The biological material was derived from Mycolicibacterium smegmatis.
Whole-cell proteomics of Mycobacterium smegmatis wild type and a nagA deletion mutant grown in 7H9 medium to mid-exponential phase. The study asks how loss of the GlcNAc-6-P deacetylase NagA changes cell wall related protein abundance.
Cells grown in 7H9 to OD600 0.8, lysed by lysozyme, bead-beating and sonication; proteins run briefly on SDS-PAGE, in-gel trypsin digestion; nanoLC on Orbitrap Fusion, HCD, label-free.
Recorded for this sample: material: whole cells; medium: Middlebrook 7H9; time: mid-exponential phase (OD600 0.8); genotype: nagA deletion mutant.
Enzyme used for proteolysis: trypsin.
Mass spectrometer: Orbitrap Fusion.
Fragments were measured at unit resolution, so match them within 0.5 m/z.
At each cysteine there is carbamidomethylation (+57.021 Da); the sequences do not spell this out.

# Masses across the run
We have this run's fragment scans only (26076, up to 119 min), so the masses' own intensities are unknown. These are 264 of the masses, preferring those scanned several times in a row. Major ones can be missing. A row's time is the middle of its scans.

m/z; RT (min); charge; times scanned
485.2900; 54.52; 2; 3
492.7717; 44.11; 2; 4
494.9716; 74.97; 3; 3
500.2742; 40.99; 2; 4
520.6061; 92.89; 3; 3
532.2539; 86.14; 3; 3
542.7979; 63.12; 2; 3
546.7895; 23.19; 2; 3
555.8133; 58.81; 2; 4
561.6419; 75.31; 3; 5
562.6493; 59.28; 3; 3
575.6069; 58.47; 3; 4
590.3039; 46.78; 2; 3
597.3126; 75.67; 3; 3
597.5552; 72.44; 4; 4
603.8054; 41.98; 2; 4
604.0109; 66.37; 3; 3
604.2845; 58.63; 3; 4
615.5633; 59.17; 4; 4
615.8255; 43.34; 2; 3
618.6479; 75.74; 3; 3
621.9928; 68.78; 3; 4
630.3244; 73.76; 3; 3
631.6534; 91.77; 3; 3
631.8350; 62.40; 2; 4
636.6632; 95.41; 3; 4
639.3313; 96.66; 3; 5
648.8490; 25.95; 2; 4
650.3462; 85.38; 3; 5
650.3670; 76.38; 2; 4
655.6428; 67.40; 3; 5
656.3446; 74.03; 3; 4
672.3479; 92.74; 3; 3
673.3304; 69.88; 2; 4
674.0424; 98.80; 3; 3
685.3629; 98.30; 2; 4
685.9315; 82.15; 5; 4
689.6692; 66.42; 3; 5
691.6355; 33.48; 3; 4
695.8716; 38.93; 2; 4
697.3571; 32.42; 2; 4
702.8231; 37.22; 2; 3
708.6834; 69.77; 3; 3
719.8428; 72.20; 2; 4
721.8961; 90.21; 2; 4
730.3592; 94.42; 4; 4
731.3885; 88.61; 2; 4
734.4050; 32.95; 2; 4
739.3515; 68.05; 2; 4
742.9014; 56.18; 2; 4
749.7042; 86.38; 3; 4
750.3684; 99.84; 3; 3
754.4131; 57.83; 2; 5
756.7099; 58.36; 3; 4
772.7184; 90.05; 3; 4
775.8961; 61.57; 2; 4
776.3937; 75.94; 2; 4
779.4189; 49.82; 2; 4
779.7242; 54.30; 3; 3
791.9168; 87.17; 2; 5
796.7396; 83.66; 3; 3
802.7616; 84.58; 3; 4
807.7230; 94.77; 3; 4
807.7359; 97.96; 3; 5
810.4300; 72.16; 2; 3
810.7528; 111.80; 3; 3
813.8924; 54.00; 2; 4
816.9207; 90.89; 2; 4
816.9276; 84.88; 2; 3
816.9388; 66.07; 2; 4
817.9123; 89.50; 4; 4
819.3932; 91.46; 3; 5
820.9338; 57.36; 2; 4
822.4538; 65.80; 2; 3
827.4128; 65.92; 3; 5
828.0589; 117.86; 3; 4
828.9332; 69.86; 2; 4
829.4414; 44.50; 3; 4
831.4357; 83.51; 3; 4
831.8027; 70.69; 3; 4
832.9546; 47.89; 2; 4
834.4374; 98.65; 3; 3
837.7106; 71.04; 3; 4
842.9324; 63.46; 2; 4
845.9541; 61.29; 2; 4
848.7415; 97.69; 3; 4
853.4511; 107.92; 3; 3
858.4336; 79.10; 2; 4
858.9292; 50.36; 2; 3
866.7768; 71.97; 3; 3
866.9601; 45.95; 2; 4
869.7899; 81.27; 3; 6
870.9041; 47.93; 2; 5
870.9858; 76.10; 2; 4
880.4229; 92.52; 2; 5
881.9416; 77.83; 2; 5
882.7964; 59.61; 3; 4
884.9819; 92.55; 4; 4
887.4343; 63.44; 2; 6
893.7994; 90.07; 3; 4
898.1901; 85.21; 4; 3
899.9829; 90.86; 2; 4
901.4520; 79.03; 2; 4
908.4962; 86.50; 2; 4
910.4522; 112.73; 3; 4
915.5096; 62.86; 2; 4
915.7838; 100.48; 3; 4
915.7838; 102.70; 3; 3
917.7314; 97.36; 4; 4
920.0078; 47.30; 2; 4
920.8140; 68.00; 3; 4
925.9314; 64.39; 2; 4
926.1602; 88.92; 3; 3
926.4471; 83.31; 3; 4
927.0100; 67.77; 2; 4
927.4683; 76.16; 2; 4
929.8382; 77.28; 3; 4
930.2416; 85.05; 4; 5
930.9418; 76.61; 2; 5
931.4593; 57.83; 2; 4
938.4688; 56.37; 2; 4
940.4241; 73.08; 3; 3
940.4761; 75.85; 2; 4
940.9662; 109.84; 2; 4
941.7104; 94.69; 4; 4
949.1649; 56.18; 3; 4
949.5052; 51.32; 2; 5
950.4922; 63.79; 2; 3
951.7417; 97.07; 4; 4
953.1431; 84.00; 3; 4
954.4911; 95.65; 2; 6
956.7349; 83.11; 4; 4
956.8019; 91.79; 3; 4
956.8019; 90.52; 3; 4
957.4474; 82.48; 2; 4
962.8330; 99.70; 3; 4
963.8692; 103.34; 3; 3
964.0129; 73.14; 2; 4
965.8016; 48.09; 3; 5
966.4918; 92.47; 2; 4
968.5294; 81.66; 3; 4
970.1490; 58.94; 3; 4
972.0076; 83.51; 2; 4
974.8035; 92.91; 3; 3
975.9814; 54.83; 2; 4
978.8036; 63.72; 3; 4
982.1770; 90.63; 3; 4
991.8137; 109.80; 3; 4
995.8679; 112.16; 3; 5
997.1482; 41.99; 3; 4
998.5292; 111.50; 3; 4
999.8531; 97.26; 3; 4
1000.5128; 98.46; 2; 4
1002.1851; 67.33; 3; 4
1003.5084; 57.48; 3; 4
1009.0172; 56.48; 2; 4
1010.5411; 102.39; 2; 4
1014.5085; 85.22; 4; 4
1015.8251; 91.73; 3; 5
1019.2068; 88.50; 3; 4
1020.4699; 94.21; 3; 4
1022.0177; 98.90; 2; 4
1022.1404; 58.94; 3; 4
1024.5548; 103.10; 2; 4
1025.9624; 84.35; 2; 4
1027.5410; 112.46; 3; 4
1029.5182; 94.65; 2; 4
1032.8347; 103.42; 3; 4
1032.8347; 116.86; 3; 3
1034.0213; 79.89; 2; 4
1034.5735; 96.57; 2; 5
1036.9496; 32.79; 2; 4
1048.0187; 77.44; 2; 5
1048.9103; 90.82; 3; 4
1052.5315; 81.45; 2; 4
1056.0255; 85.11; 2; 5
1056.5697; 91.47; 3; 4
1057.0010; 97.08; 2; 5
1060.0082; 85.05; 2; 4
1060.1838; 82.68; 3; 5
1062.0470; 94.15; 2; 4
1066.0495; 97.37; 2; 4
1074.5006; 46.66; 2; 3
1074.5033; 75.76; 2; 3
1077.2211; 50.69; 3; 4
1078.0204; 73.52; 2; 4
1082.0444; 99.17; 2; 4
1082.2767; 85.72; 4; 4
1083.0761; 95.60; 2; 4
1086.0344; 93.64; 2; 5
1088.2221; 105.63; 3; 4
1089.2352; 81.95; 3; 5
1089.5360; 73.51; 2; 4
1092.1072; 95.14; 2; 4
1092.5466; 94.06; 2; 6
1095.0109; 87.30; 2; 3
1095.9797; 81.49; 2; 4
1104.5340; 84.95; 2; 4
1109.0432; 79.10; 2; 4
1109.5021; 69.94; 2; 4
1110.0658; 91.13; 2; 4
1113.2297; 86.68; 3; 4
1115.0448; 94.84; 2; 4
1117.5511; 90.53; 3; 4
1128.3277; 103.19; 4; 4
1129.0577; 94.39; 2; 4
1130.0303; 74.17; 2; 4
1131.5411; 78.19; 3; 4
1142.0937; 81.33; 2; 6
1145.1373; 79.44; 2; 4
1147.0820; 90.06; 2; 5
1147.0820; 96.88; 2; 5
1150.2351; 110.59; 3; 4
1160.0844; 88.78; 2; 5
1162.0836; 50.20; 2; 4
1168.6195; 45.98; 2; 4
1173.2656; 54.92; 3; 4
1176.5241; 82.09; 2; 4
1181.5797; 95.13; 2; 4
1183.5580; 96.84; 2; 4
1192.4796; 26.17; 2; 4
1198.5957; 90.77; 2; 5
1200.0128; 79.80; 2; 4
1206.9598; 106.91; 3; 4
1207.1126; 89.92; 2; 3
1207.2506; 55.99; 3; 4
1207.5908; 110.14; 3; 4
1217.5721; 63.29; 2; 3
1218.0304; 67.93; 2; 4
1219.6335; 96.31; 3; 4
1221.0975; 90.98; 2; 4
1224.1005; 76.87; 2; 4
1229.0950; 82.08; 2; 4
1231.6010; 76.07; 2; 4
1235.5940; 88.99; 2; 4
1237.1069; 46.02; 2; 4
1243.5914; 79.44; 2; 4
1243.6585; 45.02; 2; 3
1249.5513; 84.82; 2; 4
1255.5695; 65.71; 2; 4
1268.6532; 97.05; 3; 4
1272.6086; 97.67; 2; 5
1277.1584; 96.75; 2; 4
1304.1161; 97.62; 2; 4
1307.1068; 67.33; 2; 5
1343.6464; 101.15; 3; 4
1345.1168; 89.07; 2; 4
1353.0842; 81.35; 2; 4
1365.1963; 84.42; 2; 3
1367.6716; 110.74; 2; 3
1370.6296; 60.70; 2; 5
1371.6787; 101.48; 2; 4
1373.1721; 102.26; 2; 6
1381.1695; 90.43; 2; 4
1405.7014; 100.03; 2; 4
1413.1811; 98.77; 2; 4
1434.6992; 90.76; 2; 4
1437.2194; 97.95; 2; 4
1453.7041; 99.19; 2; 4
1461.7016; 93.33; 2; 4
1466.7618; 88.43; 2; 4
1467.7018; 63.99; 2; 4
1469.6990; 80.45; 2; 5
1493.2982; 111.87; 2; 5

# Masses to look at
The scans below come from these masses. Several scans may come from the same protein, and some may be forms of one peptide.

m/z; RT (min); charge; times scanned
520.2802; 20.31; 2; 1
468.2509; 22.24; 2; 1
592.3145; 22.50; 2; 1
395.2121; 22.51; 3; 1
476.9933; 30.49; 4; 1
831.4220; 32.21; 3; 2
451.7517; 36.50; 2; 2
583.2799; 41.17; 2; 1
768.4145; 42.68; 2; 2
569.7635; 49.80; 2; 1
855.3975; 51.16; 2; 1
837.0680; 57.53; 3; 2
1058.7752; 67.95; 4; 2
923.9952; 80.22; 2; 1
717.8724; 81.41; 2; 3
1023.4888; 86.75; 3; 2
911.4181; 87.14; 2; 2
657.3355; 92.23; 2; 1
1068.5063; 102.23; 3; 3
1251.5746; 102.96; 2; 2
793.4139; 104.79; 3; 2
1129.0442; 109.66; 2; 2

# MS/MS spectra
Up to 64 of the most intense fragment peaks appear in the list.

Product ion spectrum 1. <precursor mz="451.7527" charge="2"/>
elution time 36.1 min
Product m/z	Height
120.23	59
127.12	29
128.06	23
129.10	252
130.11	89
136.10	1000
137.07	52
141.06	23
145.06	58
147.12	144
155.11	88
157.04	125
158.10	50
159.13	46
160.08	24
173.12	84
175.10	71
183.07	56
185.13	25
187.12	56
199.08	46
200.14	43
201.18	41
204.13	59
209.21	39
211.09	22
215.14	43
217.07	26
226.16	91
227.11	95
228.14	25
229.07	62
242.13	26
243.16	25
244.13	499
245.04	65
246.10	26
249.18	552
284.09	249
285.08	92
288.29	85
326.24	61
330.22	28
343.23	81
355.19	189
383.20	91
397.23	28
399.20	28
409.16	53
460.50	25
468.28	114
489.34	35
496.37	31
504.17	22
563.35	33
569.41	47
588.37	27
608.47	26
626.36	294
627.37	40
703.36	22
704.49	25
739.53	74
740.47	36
Fragment assignments:
  147.12 y1 +K
  244.13 y2 +P
  343.23 y3 +V
  569.41 y5 +PE
  626.36 y6 +G
  739.53 y7 +L
  129.10 y1-H2O
  226.16 y2-H2O
  227.11 y2-NH3
  326.24 y3-NH3
  249.18 a2
  627.37 y6 isotope
  740.47 y7 isotope
What it could be:
1) YLGPEVPK (0.99)
From: Catalase-peroxidase 1 (katG1, A0R609)

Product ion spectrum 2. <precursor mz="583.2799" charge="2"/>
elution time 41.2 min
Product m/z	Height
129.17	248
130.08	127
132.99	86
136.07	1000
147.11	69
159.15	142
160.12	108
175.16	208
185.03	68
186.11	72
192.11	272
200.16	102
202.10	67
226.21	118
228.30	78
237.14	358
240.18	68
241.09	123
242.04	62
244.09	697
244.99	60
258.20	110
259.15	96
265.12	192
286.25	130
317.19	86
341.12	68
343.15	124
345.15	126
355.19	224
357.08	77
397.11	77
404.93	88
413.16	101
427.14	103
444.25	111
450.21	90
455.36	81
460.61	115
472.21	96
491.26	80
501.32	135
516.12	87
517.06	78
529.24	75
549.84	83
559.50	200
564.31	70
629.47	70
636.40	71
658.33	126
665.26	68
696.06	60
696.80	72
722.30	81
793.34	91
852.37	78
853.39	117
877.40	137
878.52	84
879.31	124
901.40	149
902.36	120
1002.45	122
Fragment assignments:
  147.11 y1 +K
  244.09 y2 +P
  658.33 y5 +VWE
  901.40 y7 +DQ
  1002.45 y8 +T
  265.12 b2 +YT
  793.34 b6
  129.17 y1-H2O
  226.21 y2-H2O
  355.19 y3-H2O
  491.26 b4-NH3
  237.14 a2
  159.15 immonium W
What it could be:
1) YTDQVWEPK (0.99)
From: Ribonucleoside-diphosphate reductase subunit alpha 1 (nrdE1, P0CG99)

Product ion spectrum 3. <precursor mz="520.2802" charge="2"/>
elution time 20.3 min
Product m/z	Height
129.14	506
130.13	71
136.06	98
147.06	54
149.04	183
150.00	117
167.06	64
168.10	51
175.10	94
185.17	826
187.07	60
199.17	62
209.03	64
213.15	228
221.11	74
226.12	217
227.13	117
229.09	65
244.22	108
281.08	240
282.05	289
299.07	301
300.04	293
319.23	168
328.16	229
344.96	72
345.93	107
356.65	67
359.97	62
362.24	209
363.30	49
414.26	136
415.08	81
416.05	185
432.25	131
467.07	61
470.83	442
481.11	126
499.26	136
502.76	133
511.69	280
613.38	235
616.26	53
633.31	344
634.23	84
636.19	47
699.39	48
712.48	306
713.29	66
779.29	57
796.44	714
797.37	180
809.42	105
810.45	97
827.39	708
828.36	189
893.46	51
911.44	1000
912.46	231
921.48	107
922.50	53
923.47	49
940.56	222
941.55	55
Fragment assignments:
  147.06 y1 +K
  362.24 y4 +GGT
  499.26 y5 +H
  613.38 y6 +N
  712.48 y7 +V
  356.65 y7++
  827.39 y8 +D
  414.26 y8++
  940.56 y9 +L
  470.83 y9++
  213.15 b2 +VL
  328.16 b3 +D
  893.46 b9
  129.14 y1-H2O
  809.42 y8-H2O
  185.17 a2
  363.30 y4 isotope
  713.29 y7 isotope
  828.36 y8 isotope
  941.55 y9 isotope
What it could be:
1) VLDVNHGGTK (0.99)
From: Catalase-peroxidase 1 (katG1, A0R609)

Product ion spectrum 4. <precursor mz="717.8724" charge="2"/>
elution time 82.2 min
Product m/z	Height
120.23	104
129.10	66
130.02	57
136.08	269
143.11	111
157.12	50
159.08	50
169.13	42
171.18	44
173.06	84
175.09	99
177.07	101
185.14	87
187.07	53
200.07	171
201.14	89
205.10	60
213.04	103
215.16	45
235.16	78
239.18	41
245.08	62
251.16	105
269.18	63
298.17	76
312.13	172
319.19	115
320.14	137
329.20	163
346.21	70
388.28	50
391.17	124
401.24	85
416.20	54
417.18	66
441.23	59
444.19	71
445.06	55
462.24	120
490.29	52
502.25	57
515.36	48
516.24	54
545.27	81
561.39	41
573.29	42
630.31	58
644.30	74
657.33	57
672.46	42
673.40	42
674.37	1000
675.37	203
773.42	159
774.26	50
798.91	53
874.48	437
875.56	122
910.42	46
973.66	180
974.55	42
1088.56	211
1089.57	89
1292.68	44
Fragment assignments:
  175.09 y1 +R
  674.37 y6
  773.42 y7 +V
  874.48 y8 +T
  973.66 y9 +V
  1088.56 y10 +D
  545.27 y10++
  1292.68 y12 +GF
  143.11 b2 +AA
  200.07 b3 +G
  462.24 b5 +FD
  561.39 b6 +V
  157.12 y1-H2O
  215.16 y2-NH3
  312.13 y3-NH3
  657.33 y6-NH3
  673.40 y13-H2O++
  444.19 b5-H2O
  644.30 b7-H2O
  319.19 a4
  329.20 y3 or b4-H2O
  120.23 immonium F
  675.37 y6 isotope
  774.26 y7 isotope
  875.56 y8 isotope
  974.55 y9 isotope
  1089.57 y10 isotope
What it could be:
1) AAGFDVTVPFTPGR (0.99)
From: Catalase-peroxidase 1 (katG1, A0R609)

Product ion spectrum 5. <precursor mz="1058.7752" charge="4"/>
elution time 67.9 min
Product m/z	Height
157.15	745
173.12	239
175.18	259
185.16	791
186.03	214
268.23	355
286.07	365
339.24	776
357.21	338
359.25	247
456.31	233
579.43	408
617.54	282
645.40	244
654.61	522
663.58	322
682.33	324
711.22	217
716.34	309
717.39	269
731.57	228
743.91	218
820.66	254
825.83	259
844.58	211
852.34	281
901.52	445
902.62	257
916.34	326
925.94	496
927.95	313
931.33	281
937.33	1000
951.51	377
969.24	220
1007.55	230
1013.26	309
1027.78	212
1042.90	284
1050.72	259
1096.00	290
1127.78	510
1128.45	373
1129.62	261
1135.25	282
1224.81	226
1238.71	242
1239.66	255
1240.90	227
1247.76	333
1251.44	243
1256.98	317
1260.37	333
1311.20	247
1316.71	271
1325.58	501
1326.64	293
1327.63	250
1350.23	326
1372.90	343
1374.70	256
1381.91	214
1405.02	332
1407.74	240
Fragment assignments:
  175.18 y1 +R
  359.25 y3 +LA
  579.43 y5 +GY
  716.34 y6 +H
  1127.78 y21++
  1405.02 y26++
  1316.71 y37+++
  1350.23 y38+++ +T
  185.16 b2 +AL
  286.07 b3 +T
  357.21 b4 +A
  456.31 b5 +V
  1238.71 b12
  1325.58 b13 +S
  663.58 b13++
  925.94 b18++
  1135.25 b33+++
  268.23 b3-H2O
  339.24 b4-H2O
  1007.55 b10-NH3
  1407.74 b14-NH3
  157.15 a2 or y1-H2O
  1224.81 b24-H2O++ or y34-H2O+++
  1326.64 b13 isotope
What it could be:
1) ALTAVSDQTHITSVPSIEQGNNDSHAIGLGQM[Oxidation]NLHGYLAR (0.90)
From: Ribonucleoside-diphosphate reductase subunit alpha 1 (nrdE1, P0CG99)

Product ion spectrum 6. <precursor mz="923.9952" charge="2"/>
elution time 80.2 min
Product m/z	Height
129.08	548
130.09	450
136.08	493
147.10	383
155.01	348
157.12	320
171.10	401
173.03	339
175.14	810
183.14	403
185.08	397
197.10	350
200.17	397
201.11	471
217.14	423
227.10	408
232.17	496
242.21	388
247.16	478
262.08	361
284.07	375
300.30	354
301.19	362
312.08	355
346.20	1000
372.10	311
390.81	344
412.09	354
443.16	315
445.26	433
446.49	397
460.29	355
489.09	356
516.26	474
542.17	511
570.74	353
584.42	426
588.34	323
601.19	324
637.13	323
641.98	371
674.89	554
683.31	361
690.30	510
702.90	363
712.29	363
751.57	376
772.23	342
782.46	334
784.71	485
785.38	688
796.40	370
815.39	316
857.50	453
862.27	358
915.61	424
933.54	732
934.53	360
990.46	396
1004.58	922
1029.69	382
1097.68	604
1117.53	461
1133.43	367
Fragment assignments:
  147.10 y1 +K
  460.29 y4 +LAE
  690.30 y6 +TE
  862.27 y8 +GD
  933.54 y9 +A
  1004.58 y10 +A
  1117.53 y11 +L
  751.57 y15++
  346.20 b3 +VVM[Oxidation]
  445.26 b4 +V
  516.26 b5 +A
  129.08 y1-H2O
  171.10 a2
  934.53 y9 isotope
What it could be:
1) VVM[Oxidation]VALTLAAGDTELAEK (0.99)
From: Ribonucleoside-diphosphate reductase subunit alpha 1 (nrdE1, P0CG99)

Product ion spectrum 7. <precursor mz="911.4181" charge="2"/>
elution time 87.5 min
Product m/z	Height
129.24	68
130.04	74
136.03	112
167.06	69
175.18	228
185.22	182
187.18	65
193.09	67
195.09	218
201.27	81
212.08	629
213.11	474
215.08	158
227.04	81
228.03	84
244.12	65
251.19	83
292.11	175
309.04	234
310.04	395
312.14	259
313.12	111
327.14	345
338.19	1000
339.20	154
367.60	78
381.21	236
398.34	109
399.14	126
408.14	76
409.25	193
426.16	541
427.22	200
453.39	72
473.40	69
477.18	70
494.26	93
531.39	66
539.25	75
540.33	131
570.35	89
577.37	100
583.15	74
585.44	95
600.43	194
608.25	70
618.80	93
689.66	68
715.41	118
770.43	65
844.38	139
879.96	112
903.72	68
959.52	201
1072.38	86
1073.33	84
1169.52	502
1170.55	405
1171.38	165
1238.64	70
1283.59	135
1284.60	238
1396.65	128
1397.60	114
Fragment assignments:
  175.18 y1 +R
  338.19 y2 +Y
  453.39 y3 +D
  600.43 y4 +F
  715.41 y5 +D
  844.38 y6 +E
  959.52 y7 +D
  1072.38 y8 +L
  1169.52 y9 +P
  585.44 y9++
  1283.59 y10 +N
  1396.65 y11 +I
  212.08 b2 +NP
  327.14 b3 +D
  426.16 b4 +V
  539.25 b5 +I
  583.15 y4-NH3
  195.09 b2-NH3
  309.04 b3-H2O
  310.04 b3-NH3
  408.14 b4-H2O
  409.25 b4-NH3
  136.03 immonium Y
  427.22 b4 isotope
  1170.55 y9 isotope
  1397.60 y11 isotope
What it could be:
1) NPDVINPLDEDFDYR (0.99)
From: Catalase-peroxidase 1 (katG1, A0R609)

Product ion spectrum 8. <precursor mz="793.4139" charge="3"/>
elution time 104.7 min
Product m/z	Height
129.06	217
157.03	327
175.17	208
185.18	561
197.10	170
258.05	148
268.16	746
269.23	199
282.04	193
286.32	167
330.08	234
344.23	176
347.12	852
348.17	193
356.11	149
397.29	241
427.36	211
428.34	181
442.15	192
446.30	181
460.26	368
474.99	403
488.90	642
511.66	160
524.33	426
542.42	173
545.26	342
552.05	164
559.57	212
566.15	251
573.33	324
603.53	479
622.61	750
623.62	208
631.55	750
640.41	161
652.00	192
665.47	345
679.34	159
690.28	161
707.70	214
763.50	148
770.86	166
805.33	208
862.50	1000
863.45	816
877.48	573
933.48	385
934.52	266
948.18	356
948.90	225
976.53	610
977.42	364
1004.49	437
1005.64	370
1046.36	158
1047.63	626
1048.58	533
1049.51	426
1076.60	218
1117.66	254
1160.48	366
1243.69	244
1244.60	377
Compared with scan 6, this peptide measures about 531.24 Da heavier. Shared peaks include that scan's y4, y6, y8, y9, y10 and y11. Shifted by that mass: that scan's b3 to 877.48 (b7 here), b4 to 976.53 (b8 here), b5 to 1047.63 (b9 here).
Fragment assignments:
  347.12 y3 +AEK
  460.26 y4 +L
  690.28 y6 +TE
  805.33 y7 +D
  862.50 y8 +G
  933.48 y9 +A
  1004.49 y10 +A
  1117.66 y11 +L
  559.57 y11++
  877.48 b7
  976.53 b8 +V
  488.90 b8++
  1047.63 b9 +A
  524.33 b9++
  631.55 b11++ +LT
  129.06 y1-H2O
  1243.69 b11-H2O
  934.52 y9 isotope
  977.42 b8 isotope
What it could be:
1) FEDRVVMVALTLAAGDTELAEK (0.99)
From: Ribonucleoside-diphosphate reductase subunit alpha 1 (nrdE1, P0CG99)

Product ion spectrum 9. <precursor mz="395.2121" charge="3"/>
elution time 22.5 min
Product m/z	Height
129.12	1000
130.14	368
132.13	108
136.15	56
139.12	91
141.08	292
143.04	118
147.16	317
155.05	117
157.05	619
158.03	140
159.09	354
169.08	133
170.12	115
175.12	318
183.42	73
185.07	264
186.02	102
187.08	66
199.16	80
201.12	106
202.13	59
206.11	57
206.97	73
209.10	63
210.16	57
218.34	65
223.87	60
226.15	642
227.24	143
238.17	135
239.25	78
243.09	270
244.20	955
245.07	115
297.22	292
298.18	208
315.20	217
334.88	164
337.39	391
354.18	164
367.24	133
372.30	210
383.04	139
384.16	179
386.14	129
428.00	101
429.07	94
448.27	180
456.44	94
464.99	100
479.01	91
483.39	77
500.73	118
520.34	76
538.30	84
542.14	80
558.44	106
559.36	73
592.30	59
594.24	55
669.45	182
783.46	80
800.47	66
Fragment assignments:
  147.16 y1 +K
  244.20 y2 +P
  372.30 y3 +K
  558.44 y4 +W
  800.47 y6 +NQ
  464.99 y8++ +GA
  185.07 b2 +SP
  384.16 b5 +AGA
  129.12 y1-H2O
  226.15 y2-H2O
  669.45 y5-NH3
  783.46 y6-NH3
  238.17 b3-H2O
  157.05 a2
  159.09 immonium W
What it could be:
1) SPAGANQWKPK (0.99)
From: Catalase-peroxidase 1 (katG1, A0R609)

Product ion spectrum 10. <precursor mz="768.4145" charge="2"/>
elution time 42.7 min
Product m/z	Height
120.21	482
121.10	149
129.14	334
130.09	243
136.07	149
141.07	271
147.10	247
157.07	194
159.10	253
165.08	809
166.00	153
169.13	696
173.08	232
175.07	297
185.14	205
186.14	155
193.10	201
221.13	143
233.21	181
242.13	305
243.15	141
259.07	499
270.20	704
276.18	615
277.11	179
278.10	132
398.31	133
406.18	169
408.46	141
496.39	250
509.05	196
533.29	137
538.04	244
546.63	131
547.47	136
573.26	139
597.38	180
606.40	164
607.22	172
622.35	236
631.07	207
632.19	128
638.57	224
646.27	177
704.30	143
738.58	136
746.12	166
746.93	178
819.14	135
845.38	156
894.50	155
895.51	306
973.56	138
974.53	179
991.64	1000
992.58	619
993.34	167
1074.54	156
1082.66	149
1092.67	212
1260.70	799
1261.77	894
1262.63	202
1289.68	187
Fragment assignments:
  147.10 y1 +K
  533.29 y5
  894.50 y8 +TFL
  991.64 y9 +P
  496.39 y9++
  1092.67 y10 +T
  1260.70 y12 +PA
  631.07 y12++
  276.18 b2 +FQ
  1261.77 b12
  129.14 y1-H2O
  973.56 y9-H2O
  259.07 b2-NH3
  992.58 y9 isotope
  1262.63 b12 isotope
What it could be:
1) FQPATPTFLNSGKK (0.99)
From: Ribonucleoside-diphosphate reductase subunit alpha 1 (nrdE1, P0CG99)

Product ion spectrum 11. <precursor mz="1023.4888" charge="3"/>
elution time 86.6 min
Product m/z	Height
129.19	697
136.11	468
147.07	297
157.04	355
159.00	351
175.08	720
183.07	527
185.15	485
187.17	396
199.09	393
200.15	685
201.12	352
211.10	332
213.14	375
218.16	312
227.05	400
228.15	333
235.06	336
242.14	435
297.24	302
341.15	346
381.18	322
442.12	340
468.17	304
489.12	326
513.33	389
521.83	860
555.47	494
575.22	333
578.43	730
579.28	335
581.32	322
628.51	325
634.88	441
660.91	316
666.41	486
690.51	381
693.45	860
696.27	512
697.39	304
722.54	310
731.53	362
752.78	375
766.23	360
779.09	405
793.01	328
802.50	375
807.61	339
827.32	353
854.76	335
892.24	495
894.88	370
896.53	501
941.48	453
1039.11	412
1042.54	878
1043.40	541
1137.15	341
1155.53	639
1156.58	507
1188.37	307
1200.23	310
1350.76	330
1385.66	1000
Fragment assignments:
  147.07 y1 +K
  218.16 y2 +A
  381.18 y3 +Y
  468.17 y4 +S
  581.32 y5 +L
  696.27 y6 +D
  1385.66 y12
  666.41 b6
  1042.54 b9 +CSE
  521.83 b9++
  1155.53 b10 +I
  578.43 b10++
  634.88 b11++ +L
  200.15 y2-H2O
  187.17 a2
  136.11 immonium Y
  697.39 y6 isotope
  1043.40 b9 isotope
  1156.58 b10 isotope
What it could be:
1) ITHSNLCSEILQVSTPSEFNDDLSYAK (0.90)
From: Ribonucleoside-diphosphate reductase subunit alpha 1 (nrdE1, P0CG99)

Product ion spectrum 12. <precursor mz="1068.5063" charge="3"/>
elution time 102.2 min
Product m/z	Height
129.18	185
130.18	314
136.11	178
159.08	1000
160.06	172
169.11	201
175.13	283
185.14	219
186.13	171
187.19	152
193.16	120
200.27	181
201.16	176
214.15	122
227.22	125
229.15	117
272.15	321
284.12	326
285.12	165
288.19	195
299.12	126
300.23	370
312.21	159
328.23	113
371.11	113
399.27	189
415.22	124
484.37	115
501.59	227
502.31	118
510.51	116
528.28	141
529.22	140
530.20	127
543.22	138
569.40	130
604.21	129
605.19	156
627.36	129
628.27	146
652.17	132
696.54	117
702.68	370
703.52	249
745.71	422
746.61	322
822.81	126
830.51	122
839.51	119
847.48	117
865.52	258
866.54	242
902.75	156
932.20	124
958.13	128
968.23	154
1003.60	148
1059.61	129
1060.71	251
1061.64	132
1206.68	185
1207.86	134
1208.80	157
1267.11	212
Fragment assignments:
  175.13 y1 +R
  288.19 y2 +I
  865.52 y7
  1059.61 y9 +GH
  1206.68 y10 +F
  745.71 y13++ +PAD
  702.68 y17+++
  300.23 b3 +ADI
  399.27 b4 +V
  528.28 b5 +E
  627.36 b6 +V
  847.48 y7-H2O
  169.11 b2-H2O
  272.15 a3
  136.11 immonium Y
  159.08 immonium W
  1207.86 y10 isotope
What it could be:
1) ADIVEVM[Oxidation]HTSQDWWPADFGHYGPLFIR (0.98)
From: Catalase-peroxidase 1 (katG1, A0R609)

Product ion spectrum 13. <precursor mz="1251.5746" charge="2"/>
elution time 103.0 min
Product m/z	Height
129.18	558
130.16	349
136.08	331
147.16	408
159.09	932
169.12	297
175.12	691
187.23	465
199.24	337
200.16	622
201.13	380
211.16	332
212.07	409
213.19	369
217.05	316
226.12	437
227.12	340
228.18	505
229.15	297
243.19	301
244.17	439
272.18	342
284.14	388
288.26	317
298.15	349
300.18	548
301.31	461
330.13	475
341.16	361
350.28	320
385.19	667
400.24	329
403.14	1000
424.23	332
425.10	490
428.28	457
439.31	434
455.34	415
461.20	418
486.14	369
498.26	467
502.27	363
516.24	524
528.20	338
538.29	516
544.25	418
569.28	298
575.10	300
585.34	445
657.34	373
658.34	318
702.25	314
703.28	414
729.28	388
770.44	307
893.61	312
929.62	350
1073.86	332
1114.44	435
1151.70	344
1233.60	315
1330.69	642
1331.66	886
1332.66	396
Fragment assignments:
  147.16 y1 +K
  1233.60 y12
  1330.69 y13 +P
  217.05 b2 +DT
  403.14 b3 +W
  516.24 b4 +L
  702.25 b5 +W
  129.18 y1-H2O
  200.16 y2-H2O
  385.19 b3-H2O
  498.26 b4-H2O
  159.09 immonium W
What it could be:
1) DTWLWQDNIPAGNDLSDDEVAK (0.90)
From: Catalase-peroxidase 1 (katG1, A0R609)

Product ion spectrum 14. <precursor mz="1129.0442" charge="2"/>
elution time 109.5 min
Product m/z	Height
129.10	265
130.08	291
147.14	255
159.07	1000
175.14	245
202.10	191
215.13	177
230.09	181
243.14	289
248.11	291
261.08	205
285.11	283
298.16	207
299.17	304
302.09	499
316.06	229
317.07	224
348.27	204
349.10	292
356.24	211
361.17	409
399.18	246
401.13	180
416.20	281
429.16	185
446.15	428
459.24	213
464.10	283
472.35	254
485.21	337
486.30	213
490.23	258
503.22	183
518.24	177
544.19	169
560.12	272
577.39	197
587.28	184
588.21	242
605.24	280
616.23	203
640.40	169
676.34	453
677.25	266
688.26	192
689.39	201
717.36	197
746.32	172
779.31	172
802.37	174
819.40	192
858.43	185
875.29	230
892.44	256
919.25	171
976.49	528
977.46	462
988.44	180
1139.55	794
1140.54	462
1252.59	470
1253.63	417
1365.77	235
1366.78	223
Fragment assignments:
  147.14 y1 +K
  248.11 y2 +T
  361.17 y3 +L
  490.23 y4 +E
  676.34 y5 +W
  976.49 y8 +GNE
  1139.55 y9 +Y
  1252.59 y10 +L
  1365.77 y11 +I
  302.09 b2 +WD
  416.20 b3 +N
  503.22 b4 +S
  892.44 b7 +FLE
  129.10 y1-H2O
  130.08 y1-NH3
  230.09 y2-H2O
  472.35 y4-H2O
  399.18 b3-NH3
  485.21 b4-H2O
  746.32 b6-NH3
  875.29 b7-NH3
  988.44 b8-NH3
  1140.54 y9 isotope
  1253.63 y10 isotope
  1366.78 y11 isotope
What it could be:
1) WDNSFLEILYGNEWELTK (0.99)
From: Catalase-peroxidase 1 (katG1, A0R609)

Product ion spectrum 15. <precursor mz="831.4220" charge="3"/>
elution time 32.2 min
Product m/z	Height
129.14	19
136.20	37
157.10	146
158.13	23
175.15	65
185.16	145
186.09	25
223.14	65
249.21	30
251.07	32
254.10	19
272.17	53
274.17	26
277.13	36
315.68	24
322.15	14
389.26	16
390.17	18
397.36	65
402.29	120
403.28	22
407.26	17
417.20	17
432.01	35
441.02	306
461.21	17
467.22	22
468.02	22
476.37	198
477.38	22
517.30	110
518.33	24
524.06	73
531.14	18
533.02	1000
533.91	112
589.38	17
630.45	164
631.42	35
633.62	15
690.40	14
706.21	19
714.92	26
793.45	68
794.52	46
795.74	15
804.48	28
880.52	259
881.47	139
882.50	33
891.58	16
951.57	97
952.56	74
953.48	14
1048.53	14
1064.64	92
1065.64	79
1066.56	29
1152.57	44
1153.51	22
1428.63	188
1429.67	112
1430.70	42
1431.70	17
Fragment assignments: no ion series assigned
What it could be: unidentified

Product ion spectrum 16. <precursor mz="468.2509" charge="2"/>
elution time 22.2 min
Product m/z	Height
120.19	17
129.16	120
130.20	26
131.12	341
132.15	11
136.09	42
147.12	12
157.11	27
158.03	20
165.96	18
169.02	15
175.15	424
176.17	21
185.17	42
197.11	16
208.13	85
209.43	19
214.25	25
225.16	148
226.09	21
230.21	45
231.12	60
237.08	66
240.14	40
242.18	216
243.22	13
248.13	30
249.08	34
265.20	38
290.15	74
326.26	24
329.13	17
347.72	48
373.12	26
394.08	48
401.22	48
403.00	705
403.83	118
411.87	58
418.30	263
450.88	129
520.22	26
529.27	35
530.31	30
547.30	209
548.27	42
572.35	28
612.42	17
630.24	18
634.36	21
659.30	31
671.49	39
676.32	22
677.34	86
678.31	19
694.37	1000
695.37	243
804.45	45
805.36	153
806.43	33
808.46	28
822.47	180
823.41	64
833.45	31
Fragment assignments:
  175.15 y1 +R
  290.15 y2 +D
  418.30 y3 +K
  547.30 y4 +E
  694.37 y5 +F
  347.72 y5++
  822.47 y6 +Q
  411.87 y6++
  242.18 b2 +IQ
  157.11 y1-H2O
  401.22 y3-NH3
  529.27 y4-H2O
  676.32 y5-H2O
  677.34 y5-NH3
  804.45 y6-H2O
  805.36 y6-NH3
  403.00 y6-H2O++
  225.16 b2-NH3
  214.25 a2
  548.27 y4 isotope
  678.31 y5-NH3 isotope
  695.37 y5 isotope
  806.43 y6-NH3 isotope
  823.41 y6 isotope
What it could be:
1) IQFEKDR (0.99)
From: Ribonucleoside-diphosphate reductase subunit alpha 1 (nrdE1, P0CG99)

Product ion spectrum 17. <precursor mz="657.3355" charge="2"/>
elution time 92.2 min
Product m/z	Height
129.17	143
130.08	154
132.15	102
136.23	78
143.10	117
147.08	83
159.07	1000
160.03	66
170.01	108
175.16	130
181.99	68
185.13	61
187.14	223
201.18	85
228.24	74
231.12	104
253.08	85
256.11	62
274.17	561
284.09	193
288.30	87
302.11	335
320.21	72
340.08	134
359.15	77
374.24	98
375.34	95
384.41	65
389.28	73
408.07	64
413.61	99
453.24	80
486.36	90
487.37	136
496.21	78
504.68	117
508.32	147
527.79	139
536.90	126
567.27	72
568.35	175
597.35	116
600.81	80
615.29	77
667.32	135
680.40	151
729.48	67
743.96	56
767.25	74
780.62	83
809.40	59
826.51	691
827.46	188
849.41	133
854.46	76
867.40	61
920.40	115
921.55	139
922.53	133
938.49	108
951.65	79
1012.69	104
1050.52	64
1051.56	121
Fragment assignments:
  147.08 y1 +K
  374.24 y3 +NL
  487.37 y4 +L
  615.29 y5 +Q
  729.48 y6 +N
  826.51 y7 +P
  1012.69 y8 +W
  302.11 b2 +DW
  129.17 y1-H2O
  130.08 y1-NH3
  284.09 b2-H2O
  567.27 b4-H2O
  274.17 a2
  159.07 immonium W
What it could be:
1) DWWPNQLNLK (0.99)
From: Catalase-peroxidase 1 (katG1, A0R609)

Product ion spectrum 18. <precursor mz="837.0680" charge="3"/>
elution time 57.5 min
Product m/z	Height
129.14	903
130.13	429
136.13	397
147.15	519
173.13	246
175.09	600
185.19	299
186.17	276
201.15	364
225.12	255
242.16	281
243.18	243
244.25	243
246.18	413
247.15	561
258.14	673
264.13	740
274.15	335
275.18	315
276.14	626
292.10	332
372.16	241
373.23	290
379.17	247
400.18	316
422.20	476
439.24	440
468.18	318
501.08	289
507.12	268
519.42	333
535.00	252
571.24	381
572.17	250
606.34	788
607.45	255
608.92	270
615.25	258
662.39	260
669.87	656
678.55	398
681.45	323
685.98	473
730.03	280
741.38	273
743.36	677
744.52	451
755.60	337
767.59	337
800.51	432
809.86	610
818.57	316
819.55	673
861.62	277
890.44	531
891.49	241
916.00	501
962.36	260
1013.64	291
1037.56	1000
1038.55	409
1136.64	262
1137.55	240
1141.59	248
Fragment assignments:
  147.15 y1 +K
  276.14 y2 +E
  606.34 y5 +SQD
  743.36 y6 +H
  372.16 y6++
  890.44 y7 +F
  1037.56 y8 +F
  1136.64 y9 +V
  292.10 b2 +QY
  439.24 b3 +F
  129.14 y1-H2O
  373.23 y3-H2O
  274.15 b2-H2O
  422.20 b3-NH3
  662.39 b5-H2O
  1141.59 b9-NH3
  264.13 a2
  519.42 y4 or y8++
  136.13 immonium Y
  607.45 y5 isotope
  891.49 y7 isotope
  1038.55 y8 isotope
What it could be:
1) QYFLQHVNQNTVFFHSQDEK (0.99)
From: Ribonucleoside-diphosphate reductase subunit alpha 1 (nrdE1, P0CG99)

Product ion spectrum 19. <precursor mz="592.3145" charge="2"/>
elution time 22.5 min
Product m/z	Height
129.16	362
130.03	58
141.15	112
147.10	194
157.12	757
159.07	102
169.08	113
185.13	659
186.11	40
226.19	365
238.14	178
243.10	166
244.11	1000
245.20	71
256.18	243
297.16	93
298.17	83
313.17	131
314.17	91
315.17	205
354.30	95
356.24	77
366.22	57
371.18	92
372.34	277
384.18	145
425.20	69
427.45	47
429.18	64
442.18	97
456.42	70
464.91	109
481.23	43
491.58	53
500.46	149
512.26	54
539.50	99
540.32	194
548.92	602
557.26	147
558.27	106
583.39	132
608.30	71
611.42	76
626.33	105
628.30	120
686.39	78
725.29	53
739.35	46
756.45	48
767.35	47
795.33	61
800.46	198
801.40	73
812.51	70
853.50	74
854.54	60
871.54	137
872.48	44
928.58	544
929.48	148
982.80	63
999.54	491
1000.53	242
The same neutral mass as scan 9, in a different charge state and at about the same time. Shared peaks include scan 9's b2, b5, y1, y2, y3, y6 and y8++.
Fragment assignments:
  147.10 y1 +K
  244.11 y2 +P
  372.34 y3 +K
  686.39 y5 +QW
  800.46 y6 +N
  871.54 y7 +A
  928.58 y8 +G
  464.91 y8++
  999.54 y9 +A
  500.46 y9++
  548.92 y10++ +P
  185.13 b2 +SP
  256.18 b3 +A
  313.17 b4 +G
  384.18 b5 +A
  626.33 b7 +NQ
  812.51 b8 +W
  129.16 y1-H2O
  226.19 y2-H2O
  354.30 y3-H2O
  540.32 y4-H2O
  853.50 y7-H2O
  238.14 b3-H2O
  366.22 b5-H2O
  481.23 b6-NH3
  608.30 b7-H2O
  795.33 b8-NH3
  157.12 a2
  356.24 a5
  583.39 parent-H2O++
  159.07 immonium W
  801.40 y6 isotope
  872.48 y7 isotope
  929.48 y8 isotope
  1000.53 y9 isotope
What it could be:
1) SPAGANQWKPK (0.99)
From: Catalase-peroxidase 1 (katG1, A0R609)

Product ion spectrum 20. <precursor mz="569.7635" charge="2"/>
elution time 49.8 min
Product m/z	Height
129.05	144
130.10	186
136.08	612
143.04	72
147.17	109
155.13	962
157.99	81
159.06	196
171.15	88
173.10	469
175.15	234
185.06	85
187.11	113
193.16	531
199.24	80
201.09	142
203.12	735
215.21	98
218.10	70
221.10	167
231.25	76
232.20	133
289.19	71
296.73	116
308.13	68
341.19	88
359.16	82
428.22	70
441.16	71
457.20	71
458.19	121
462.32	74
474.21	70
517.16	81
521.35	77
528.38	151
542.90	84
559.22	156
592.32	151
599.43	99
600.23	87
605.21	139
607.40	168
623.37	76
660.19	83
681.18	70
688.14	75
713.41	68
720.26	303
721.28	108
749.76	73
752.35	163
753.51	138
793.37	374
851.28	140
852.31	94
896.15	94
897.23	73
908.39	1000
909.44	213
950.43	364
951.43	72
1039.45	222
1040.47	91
Fragment assignments:
  607.40 y5
  793.37 y7 +AD
  908.39 y8 +D
  1039.45 y9 +M
  231.25 b2 +VM
  950.43 b8
  171.15 y2-H2O
  203.12 a2
  909.44 y8 isotope
  951.43 b8 isotope
  1040.47 y9 isotope
What it could be:
1) VMDADRFDVA (0.99)
From: Catalase-peroxidase 1 (katG1, A0R609)

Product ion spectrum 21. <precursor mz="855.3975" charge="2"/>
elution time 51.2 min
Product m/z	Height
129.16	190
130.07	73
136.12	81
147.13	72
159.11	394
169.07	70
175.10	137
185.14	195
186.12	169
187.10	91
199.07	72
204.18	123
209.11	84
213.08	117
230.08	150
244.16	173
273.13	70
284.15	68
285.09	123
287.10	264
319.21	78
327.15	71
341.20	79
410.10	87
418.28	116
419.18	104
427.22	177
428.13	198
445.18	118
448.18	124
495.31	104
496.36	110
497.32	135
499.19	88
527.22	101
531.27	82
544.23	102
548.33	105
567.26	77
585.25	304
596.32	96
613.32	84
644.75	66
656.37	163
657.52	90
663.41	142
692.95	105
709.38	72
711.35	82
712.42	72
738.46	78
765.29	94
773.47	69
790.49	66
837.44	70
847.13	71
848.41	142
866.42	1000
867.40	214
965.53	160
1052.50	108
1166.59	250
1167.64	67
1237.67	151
Fragment assignments:
  147.13 y1 +K
  204.18 y2 +G
  319.21 y3 +D
  448.18 y4 +E
  585.25 y5 +H
  656.37 y6 +A
  866.42 y8 +PL
  965.53 y9 +V
  1052.50 y10 +S
  1166.59 y11 +N
  1237.67 y12 +A
  230.08 b2 +DN
  287.10 b3 +G
  544.23 b5 +WA
  129.16 y1-H2O
  567.26 y5-H2O
  848.41 y8-H2O
  213.08 b2-NH3
  527.22 b5-NH3
  445.18 a4
  159.11 immonium W
  657.52 y6 isotope
  867.40 y8 isotope
  1167.64 y11 isotope
What it could be:
1) DNGWANSVPLAHEDGK (0.99)
From: Catalase-peroxidase 1 (katG1, A0R609)

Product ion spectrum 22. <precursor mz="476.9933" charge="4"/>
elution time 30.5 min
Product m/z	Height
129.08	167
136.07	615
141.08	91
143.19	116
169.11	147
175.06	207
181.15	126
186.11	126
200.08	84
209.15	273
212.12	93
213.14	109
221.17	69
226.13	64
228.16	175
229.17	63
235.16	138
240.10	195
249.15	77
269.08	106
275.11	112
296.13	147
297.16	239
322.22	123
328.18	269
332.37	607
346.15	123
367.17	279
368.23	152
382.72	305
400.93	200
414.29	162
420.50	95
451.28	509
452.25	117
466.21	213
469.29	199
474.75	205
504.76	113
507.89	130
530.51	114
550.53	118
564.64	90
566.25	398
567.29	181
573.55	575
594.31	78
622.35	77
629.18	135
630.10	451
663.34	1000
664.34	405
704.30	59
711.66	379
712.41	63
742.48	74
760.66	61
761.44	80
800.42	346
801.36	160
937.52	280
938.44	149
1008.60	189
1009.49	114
Fragment assignments:
  175.06 y1 +R
  451.28 y3 +IY
  226.13 y3++
  566.25 y4 +D
  663.34 y5 +P
  332.37 y5++
  800.42 y6 +H
  400.93 y6++
  937.52 y7 +H
  1008.60 y8 +A
  504.76 y8++
  573.55 y9++ +H
  382.72 y9+++
  630.10 y10++ +L
  420.50 y10+++
  711.66 y11++ +Y
  507.89 y12+++ +V
  186.11 b2 +QG
  169.11 b2-NH3
  240.10 b3-NH3
  296.13 b4-H2O
  297.16 b4-NH3
  367.17 b5-H2O
  466.21 b6-H2O
  742.48 b8-H2O
  136.07 immonium Y
  452.25 y3 isotope
  567.29 y4 isotope
  664.34 y5 isotope
  801.36 y6 isotope
  938.44 y7 isotope
  1009.49 y8 isotope
What it could be:
1) QGAGAVYLHAHHPDIYR (0.99)
From: Ribonucleoside-diphosphate reductase subunit alpha 1 (nrdE1, P0CG99)

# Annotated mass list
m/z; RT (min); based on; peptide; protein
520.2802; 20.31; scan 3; VLDVNHGGTK; katG1
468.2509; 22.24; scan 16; IQFEKDR; nrdE1
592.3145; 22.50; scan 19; SPAGANQWKPK; katG1
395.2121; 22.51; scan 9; SPAGANQWKPK; katG1
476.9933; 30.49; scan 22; QGAGAVYLHAHHPDIYR; nrdE1
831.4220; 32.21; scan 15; unknown; -
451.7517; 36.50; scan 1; YLGPEVPK; katG1
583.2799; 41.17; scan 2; YTDQVWEPK; nrdE1
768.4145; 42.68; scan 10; FQPATPTFLNSGKK; nrdE1
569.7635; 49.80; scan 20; VMDADRFDVA; katG1
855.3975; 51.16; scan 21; DNGWANSVPLAHEDGK; katG1
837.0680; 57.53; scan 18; QYFLQHVNQNTVFFHSQDEK; nrdE1
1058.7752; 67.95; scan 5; ALTAVSDQTHITSVPSIEQGNNDSHAIGLGQM[Oxidation]NLHGYLAR; nrdE1
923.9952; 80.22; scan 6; VVM[Oxidation]VALTLAAGDTELAEK; nrdE1
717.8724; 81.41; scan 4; AAGFDVTVPFTPGR; katG1
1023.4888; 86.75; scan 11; ITHSNLCSEILQVSTPSEFNDDLSYAK; nrdE1
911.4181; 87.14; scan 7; NPDVINPLDEDFDYR; katG1
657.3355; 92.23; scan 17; DWWPNQLNLK; katG1
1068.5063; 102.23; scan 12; ADIVEVM[Oxidation]HTSQDWWPADFGHYGPLFIR; katG1
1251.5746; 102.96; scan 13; DTWLWQDNIPAGNDLSDDEVAK; katG1
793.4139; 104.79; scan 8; FEDRVVMVALTLAAGDTELAEK; nrdE1
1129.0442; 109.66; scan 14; WDNSFLEILYGNEWELTK; katG1

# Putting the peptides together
- Scans 1, 3, 4, 7, 9, 12, 13, 14, 17, 19, 20 and 21: 11 peptides of Catalase-peroxidase 1 (katG1, A0R609). These scans cover residues 43-52, 57-71, 84-110, 335-379, 433-462, 556-569, 631-640 and 730-739 of its 739 residues.
- Scans 2, 5, 6, 8, 10, 11, 16, 18 and 22: 9 peptides of Ribonucleoside-diphosphate reductase subunit alpha 1 (nrdE1, P0CG99). These scans cover residues 40-46, 51-70, 134-155, 165-178, 260-276, 390-416, 449-488 and 545-553 of its 722 residues.